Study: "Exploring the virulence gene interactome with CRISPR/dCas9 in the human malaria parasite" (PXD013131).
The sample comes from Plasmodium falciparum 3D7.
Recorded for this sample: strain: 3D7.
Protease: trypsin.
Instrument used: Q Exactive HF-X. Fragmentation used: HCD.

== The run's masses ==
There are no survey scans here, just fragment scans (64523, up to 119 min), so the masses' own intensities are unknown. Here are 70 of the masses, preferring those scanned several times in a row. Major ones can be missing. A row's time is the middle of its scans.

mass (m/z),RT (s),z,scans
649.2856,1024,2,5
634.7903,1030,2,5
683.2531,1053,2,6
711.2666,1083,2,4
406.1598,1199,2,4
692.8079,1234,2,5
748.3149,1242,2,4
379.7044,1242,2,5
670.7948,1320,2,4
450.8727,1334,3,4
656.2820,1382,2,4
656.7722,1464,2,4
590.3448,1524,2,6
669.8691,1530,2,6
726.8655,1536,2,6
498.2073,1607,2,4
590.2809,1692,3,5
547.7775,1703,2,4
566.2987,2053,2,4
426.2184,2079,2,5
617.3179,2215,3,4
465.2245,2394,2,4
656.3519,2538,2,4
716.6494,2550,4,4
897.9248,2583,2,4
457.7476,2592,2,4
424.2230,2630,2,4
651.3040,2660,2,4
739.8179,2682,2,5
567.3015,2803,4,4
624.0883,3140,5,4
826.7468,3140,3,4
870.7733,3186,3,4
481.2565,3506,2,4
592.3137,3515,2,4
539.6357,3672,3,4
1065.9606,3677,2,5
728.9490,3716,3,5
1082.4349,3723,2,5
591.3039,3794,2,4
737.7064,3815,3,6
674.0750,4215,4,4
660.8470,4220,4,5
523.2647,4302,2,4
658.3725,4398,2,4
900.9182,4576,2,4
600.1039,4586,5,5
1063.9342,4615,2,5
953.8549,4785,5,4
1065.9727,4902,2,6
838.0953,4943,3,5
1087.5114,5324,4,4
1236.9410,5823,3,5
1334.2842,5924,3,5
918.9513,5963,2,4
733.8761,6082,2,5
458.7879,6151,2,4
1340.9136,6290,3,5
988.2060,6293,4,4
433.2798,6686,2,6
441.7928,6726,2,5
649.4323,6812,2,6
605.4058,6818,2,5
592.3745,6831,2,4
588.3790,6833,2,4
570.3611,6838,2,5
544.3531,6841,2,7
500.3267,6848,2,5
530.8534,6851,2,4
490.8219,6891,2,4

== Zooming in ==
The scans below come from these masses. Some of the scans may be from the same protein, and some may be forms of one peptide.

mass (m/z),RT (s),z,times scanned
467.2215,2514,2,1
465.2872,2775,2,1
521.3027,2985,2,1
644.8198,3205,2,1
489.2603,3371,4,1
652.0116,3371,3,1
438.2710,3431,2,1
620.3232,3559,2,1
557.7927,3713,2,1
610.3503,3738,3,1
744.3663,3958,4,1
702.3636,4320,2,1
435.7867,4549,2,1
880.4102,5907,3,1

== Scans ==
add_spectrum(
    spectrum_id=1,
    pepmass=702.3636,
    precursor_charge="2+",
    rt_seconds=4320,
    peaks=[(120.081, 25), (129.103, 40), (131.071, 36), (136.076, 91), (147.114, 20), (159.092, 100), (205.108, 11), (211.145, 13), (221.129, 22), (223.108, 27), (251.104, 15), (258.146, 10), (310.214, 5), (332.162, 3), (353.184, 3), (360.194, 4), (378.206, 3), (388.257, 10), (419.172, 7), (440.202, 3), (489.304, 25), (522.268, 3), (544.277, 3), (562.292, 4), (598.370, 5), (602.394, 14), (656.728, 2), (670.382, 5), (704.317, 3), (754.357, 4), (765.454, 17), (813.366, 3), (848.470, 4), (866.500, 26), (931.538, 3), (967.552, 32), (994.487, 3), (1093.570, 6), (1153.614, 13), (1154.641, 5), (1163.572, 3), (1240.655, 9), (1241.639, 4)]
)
Peptide call: YSWTTYLTLQK, probability 0.99
Peak assignments: 129.10 is y1-H2O, 136.08 is immonium Y, 147.11 is y1, 159.09 is immonium W, 223.11 is a2, 251.10 is b2, 258.15 is y2-NH3, 360.19 is int(TYL-H2O), 378.21 is int(TYL), 388.26 is y3, 419.17 is b3-H2O, 489.30 is y4, 602.39 is y5, 765.45 is y6, 866.50 is y7, 967.55 is y8, 1240.66 is y10

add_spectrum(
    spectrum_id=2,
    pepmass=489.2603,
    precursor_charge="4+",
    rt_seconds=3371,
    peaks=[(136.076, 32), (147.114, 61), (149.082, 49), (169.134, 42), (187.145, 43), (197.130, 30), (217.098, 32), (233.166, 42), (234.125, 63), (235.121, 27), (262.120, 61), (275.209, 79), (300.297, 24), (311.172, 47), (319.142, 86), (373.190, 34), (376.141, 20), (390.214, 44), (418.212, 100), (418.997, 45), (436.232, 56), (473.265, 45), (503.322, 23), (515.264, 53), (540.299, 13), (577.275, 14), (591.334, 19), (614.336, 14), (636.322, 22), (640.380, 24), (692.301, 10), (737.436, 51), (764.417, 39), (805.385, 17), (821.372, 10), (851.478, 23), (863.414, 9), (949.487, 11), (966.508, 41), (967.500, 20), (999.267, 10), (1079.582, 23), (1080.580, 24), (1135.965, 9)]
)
Peptide call: FNGVPVNFLDNPHIDKK, probability 0.99
Peak assignments: 147.11 is y1, 169.13 is int(VP-CO), 197.13 is int(VP), 234.13 is a2, 235.12 is int(PH), 262.12 is b2, 275.21 is y2, 311.17 is int(PVN), 319.14 is b3, 390.21 is a4, 418.21 is b4, 503.32 is y4, 515.26 is b5, 540.30 is y9²⁺, 614.34 is b6, 640.38 is y5, 737.44 is y6, 851.48 is y7, 949.49 is y8-NH3, 966.51 is y8, 1079.58 is y9, 1080.58 is y9+i

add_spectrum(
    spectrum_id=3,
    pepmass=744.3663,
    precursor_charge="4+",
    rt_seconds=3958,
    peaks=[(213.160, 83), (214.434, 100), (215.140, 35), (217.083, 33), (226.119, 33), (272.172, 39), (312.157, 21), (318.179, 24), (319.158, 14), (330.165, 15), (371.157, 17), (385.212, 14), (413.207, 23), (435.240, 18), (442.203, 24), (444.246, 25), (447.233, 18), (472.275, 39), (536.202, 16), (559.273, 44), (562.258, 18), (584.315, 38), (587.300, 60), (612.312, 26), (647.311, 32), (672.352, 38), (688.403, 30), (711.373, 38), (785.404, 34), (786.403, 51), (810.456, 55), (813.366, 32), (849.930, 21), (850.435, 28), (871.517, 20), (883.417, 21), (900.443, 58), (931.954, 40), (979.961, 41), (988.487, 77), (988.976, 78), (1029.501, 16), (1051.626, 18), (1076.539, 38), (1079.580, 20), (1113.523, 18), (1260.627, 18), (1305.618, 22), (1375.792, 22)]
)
Peptide call: SKDLDINNVNYEEEMEKIVVQEAHK, probability 0.99
Peak assignments: 442.20 is int(NNVN), 444.25 is b4, 536.20 is int(NYEE), 559.27 is b5, 612.31 is y5, 672.35 is b6, 711.37 is y6, 785.40 is y13²⁺, 786.40 is b7, 810.46 is y7, 849.93 is y14²⁺, 850.44 is y14²⁺+i, 883.42 is b8-NH3, 900.44 is b8, 979.96 is y16-NH3²⁺, 988.49 is y16²⁺, 1029.50 is y17-NH3²⁺, 1051.63 is y9

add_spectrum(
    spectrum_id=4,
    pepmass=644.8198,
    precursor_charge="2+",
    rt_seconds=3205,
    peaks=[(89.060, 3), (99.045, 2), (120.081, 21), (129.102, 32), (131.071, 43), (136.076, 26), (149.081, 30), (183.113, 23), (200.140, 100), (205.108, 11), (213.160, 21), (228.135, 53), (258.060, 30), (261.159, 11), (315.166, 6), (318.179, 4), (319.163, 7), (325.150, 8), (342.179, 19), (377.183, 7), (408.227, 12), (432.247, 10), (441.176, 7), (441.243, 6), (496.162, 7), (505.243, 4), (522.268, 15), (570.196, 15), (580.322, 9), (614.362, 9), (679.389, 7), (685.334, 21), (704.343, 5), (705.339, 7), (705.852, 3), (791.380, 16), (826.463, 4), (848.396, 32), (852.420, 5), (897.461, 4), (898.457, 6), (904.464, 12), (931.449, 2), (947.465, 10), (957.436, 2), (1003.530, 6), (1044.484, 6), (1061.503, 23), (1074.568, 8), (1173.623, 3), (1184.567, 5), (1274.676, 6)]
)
Peptide call: NLNVYYNFNK, probability 0.99
Peak assignments: 120.08 is immonium F, 129.10 is y1-H2O, 136.08 is immonium Y, 200.14 is a2, 228.14 is b2, 261.16 is y2, 325.15 is b3-NH3, 342.18 is b3, 377.18 is int(NVY), 408.23 is y3, 441.18 is int(YYN), 441.24 is b4, 505.24 is y4-NH3, 522.27 is y4, 685.33 is y5, 848.40 is y6, 947.47 is y7, 1044.48 is y8-NH3, 1061.50 is y8

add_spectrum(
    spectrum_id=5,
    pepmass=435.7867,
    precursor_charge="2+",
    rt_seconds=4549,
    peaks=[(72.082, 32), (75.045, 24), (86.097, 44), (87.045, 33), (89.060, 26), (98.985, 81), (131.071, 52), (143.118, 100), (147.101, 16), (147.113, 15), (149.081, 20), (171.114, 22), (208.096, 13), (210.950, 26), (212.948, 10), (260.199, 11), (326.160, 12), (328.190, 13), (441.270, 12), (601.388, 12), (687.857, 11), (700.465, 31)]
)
Peptide call: GIVDILLK, probability 0.99
Peak assignments: 72.08 is immonium V, 86.10 is immonium L/I, 143.12 is a2, 147.11 is y1, 171.11 is b2, 260.20 is y2, 328.19 is int(IVD), 441.27 is int(IVDI), 601.39 is y5, 700.47 is y6

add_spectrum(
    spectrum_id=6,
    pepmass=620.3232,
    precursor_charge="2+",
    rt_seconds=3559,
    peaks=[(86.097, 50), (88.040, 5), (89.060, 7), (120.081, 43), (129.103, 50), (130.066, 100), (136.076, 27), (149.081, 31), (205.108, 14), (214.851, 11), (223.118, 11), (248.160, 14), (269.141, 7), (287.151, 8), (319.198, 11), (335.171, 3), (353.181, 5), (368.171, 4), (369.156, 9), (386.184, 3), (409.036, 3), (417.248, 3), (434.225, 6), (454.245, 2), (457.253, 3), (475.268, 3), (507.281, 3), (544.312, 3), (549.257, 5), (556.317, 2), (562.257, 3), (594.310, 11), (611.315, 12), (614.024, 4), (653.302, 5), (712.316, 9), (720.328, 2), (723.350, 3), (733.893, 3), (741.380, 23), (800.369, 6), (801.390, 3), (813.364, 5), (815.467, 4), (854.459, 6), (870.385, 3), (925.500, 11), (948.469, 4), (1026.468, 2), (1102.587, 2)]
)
Peptide call: QWAIFSTSATK, probability 0.99
Peak assignments: 86.10 is immonium L/I, 120.08 is immonium F, 129.10 is y1-H2O, 248.16 is y2, 287.15 is a2, 319.20 is y3, 368.17 is b3-H2O, 369.16 is b3-NH3, 386.18 is b3, 454.25 is y9-H2O²⁺, 507.28 is y5, 594.31 is y6, 611.32 is p-H2O²⁺, 741.38 is y7, 854.46 is y8, 925.50 is y9

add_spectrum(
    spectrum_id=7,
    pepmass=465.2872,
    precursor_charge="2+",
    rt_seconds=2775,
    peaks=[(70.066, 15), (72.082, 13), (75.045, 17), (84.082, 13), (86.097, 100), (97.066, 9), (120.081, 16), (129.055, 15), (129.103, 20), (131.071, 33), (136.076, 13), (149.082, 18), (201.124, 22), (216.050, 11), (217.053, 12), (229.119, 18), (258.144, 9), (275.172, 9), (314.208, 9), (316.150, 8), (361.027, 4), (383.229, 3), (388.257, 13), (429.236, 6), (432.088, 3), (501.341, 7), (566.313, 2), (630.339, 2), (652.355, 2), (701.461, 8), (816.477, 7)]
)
Peptide call: LDSLIIQK, probability 0.99
Peak assignments: 84.08 is immonium K-NH3, 86.10 is immonium L/I, 129.10 is y1-H2O, 201.12 is a2, 229.12 is b2, 258.14 is y2-NH3, 275.17 is y2, 314.21 is int(SLI), 316.15 is b3, 388.26 is y3, 429.24 is b4, 501.34 is y4, 701.46 is y6

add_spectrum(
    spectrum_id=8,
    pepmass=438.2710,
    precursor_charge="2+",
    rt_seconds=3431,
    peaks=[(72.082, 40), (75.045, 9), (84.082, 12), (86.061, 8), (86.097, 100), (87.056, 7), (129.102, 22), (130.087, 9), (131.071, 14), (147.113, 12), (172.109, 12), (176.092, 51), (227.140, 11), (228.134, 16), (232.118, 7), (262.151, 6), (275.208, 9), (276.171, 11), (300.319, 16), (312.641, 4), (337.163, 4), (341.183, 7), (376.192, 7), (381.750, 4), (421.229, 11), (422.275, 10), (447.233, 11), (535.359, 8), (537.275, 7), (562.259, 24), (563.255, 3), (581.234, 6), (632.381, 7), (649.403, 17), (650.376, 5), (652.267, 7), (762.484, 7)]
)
Peptide call: [+42.0106]-ALNIFKK, probability 0.99
Peak assignments: 84.08 is immonium K-NH3, 86.06 is a1, 86.10 is immonium L/I, 87.06 is immonium N, 129.10 is y1-H2O, 130.09 is y1-NH3, 147.11 is y1, 227.14 is b2, 228.13 is int(LN), 275.21 is y2, 276.17 is int(FK), 341.18 is b3, 381.75 is y6²⁺, 422.28 is y3, 535.36 is y4, 632.38 is y5-NH3, 649.40 is y5, 762.48 is y6

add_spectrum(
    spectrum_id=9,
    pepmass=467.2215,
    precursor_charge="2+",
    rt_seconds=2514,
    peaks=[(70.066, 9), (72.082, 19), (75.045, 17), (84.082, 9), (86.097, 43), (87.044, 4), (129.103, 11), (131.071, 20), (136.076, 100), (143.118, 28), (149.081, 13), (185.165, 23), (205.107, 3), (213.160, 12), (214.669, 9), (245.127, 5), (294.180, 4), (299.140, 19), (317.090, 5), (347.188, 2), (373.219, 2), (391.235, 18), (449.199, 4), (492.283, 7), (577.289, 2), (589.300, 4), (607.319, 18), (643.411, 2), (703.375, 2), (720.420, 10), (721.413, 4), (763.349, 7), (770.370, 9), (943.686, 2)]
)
Peptide call: YYDTPFK, probability 0.99
Peak assignments: 70.07 is immonium P, 84.08 is immonium K-NH3, 129.10 is y1-H2O, 136.08 is immonium Y, 245.13 is int(PF), 294.18 is y2, 299.14 is a2, 391.24 is y3, 492.28 is y4, 589.30 is y5-H2O, 607.32 is y5, 770.37 is y6

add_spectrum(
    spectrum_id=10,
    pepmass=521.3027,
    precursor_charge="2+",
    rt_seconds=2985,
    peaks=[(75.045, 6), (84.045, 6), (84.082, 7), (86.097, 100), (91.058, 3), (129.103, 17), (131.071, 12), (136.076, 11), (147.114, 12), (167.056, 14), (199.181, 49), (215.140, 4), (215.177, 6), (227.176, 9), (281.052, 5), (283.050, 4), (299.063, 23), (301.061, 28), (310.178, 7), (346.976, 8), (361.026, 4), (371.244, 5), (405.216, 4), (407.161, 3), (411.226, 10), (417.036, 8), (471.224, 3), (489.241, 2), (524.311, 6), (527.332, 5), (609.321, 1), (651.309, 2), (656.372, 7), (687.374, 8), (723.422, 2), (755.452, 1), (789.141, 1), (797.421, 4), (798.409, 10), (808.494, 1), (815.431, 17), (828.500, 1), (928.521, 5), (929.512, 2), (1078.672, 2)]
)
Peptide call: IIQYLTYK, probability 0.99
Peak assignments: 84.05 is immonium Q-NH3, 84.08 is immonium K-NH3, 86.10 is immonium L/I, 129.10 is y1-H2O, 136.08 is immonium Y, 147.11 is y1, 199.18 is a2, 215.14 is int(LT), 227.18 is b2, 310.18 is y2, 405.22 is int(IQY), 411.23 is y3, 524.31 is y4, 687.37 is y5, 797.42 is y6-H2O, 798.41 is y6-NH3, 815.43 is y6, 928.52 is y7

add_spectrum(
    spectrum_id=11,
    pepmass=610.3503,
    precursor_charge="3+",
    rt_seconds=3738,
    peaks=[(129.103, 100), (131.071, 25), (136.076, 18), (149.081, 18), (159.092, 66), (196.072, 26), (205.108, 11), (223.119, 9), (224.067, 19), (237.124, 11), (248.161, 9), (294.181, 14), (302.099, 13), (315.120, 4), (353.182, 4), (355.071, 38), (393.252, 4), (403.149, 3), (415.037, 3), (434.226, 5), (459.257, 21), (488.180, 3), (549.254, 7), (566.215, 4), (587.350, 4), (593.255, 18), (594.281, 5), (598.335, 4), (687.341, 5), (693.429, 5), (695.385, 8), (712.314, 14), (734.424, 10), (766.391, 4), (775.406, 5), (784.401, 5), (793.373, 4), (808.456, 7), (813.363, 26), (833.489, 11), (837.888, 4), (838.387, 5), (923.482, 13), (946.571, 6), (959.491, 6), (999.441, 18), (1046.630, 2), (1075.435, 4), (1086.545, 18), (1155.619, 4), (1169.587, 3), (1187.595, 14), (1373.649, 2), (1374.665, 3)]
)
Peptide call: [+42.0106]-MLKNPGTVLVFKPNTK, probability 0.90
Peak assignments: 129.10 is y1-H2O, 248.16 is y2, 294.18 is y5²⁺, 459.26 is y4, 587.35 is y5, 734.42 is y6, 766.39 is b7-H2O, 784.40 is b7, 833.49 is y7, 946.57 is y8

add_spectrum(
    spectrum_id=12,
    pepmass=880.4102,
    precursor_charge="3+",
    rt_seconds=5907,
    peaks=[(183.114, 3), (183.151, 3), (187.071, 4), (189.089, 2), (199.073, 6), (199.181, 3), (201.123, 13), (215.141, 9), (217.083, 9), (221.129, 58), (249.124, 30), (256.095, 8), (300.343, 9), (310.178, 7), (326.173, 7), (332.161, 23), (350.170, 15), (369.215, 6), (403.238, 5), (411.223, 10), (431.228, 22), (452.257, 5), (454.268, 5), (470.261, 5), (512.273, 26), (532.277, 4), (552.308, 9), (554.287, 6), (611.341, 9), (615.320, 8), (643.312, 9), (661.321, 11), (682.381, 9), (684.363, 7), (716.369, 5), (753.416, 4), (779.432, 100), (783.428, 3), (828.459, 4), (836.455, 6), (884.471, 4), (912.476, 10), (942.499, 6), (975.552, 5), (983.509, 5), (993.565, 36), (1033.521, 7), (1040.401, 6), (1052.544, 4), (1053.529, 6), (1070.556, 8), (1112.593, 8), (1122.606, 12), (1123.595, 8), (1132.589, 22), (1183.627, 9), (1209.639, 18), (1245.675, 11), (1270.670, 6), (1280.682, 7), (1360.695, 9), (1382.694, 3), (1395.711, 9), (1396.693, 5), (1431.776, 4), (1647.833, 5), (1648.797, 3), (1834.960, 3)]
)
Peptide call: NM[+15.9949]SFSDINDLSESIQNYLYLEK, probability 0.90
Peak assignments: 552.31 is y4, 828.46 is y6, 942.50 is y7, 1040.40 is b9, 1052.54 is y8-H2O, 1053.53 is y8-NH3, 1070.56 is y8, 1183.63 is y9, 1270.67 is y10, 1382.69 is y11-NH3
Further peaks fit a co-eluting peptide: TFTVTEKPEVIDASELTPAVTTYK (3+), giving 249.12 is b2, 310.18 is y2, 350.17 is b3, 411.22 is y3, 512.27 is y4, 611.34 is y5, 682.38 is y6, 779.43 is y7, 993.57 is y9, 1033.52 is b9, 1122.61 is y10, 1132.59 is b10, 1209.64 is y11, 1245.68 is b11, 1280.68 is y12, 1395.71 is y13

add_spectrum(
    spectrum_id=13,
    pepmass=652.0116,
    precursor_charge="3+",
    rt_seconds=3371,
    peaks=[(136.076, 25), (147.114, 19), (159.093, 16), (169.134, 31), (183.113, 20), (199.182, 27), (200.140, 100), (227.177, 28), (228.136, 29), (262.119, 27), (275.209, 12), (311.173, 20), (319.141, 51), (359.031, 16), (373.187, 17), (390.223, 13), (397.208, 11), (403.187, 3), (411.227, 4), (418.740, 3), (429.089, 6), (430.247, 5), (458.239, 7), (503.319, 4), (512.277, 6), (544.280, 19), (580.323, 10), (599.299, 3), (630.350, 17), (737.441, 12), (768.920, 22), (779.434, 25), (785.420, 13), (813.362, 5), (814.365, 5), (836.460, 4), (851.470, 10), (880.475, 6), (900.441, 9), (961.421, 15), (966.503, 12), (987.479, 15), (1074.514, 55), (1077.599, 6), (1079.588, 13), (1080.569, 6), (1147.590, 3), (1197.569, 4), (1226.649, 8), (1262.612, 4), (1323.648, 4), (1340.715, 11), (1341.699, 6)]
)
The same neutral mass as scan 2, at another charge and at about the same time. Recurring here: that scan's b3, y1, y2, y4, y6, y7, y8 and y9.
Peptide call: FNGVPVNFLDNPHIDKK, probability 0.99
Peak assignments: 147.11 is y1, 262.12 is b2, 275.21 is y2, 311.17 is int(PVN), 319.14 is b3, 458.24 is int(PVNF), 503.32 is y4, 737.44 is y6, 768.92 is y13²⁺, 851.47 is y7, 966.50 is y8, 1079.59 is y9, 1226.65 is y10, 1323.65 is y11-NH3, 1340.72 is y11
Further peaks fit a co-eluting peptide: NLSSDLQFYSK (2+), giving 228.14 is b2, 397.21 is y3, 544.28 is y4, 785.42 is y6, 987.48 is y8, 1074.51 is y9

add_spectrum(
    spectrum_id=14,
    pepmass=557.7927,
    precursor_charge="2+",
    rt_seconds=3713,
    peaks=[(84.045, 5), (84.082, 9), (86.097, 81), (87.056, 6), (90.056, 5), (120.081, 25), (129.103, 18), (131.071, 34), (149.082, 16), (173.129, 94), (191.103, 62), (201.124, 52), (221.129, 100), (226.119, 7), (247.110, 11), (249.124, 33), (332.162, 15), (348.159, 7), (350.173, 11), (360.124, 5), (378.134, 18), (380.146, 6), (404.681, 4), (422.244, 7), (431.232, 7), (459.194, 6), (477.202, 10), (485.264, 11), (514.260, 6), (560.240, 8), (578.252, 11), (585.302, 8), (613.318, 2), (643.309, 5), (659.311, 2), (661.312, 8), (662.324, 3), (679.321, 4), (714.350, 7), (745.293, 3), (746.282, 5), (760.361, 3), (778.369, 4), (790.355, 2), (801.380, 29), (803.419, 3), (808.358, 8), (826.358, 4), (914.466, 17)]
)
Peptide call: SLISEYFQK, probability 0.99
Peak assignments: 84.05 is immonium E-H2O, 84.08 is immonium K-NH3, 86.10 is immonium L/I, 120.08 is immonium F, 129.10 is y1-H2O, 173.13 is a2, 201.12 is b2, 380.15 is int(SEY), 422.24 is y3, 585.30 is y4, 714.35 is y5, 801.38 is y6, 914.47 is y7

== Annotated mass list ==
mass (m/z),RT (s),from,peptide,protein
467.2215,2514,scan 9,YYDTPFK,Rhoptry neck protein 3 (Q8I4R5)
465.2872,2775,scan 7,LDSLIIQK,Chromatin remodeling protein (Q8IIW0)
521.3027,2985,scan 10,IIQYLTYK,Rhoptry neck protein 3 (Q8I4R5)
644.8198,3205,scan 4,NLNVYYNFNK,Rhoptry neck protein 3 (Q8I4R5)
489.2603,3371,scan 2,FNGVPVNFLDNPHIDKK,"RNA-binding protein, putative (Q8IE18)"
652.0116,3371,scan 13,FNGVPVNFLDNPHIDKK,"RNA-binding protein, putative (Q8IE18)"
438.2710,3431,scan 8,[+42.0106]-ALNIFKK,"RNA-binding protein, putative (Q8IE18)"
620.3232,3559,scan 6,QWAIFSTSATK,ADP-ribosylation factor-like protein 1 (Q8IJ63)
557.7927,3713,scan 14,SLISEYFQK,Rhoptry neck protein 3 (Q8I4R5)
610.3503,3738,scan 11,[+42.0106]-MLKNPGTVLVFKPNTK,T-complex protein 1 subunit gamma (Q8I5C4)
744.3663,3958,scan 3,SKDLDINNVNYEEEMEKIVVQEAHK,Rhoptry neck protein 3 (Q8I4R5)
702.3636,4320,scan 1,YSWTTYLTLQK,Rhoptry neck protein 3 (Q8I4R5)
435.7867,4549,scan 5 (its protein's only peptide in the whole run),GIVDILLK,Armadillo repeat protein (Q8IKR2) (rests on one peptide)
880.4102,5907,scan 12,NM[+15.9949]SFSDINDLSESIQNYLYLEK,Rhoptry neck protein 3 (Q8I4R5)

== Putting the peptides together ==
- Scans 1, 3, 4, 9, 10, 12 and 14: 7 peptides of Rhoptry neck protein 3 (PF3D7_1252100, Q8I4R5). These scans cover residues 664-688, 1037-1044, 1168-1178, 1186-1192, 1503-1512, 1536-1557 and 1609-1617 of its 2215 residues.
- Scans 2, 8 and 13: 2 peptides of RNA-binding protein, putative (PF3D7_1330800, Q8IE18). These scans cover residues 2-8 and 417-433 of its 596 residues.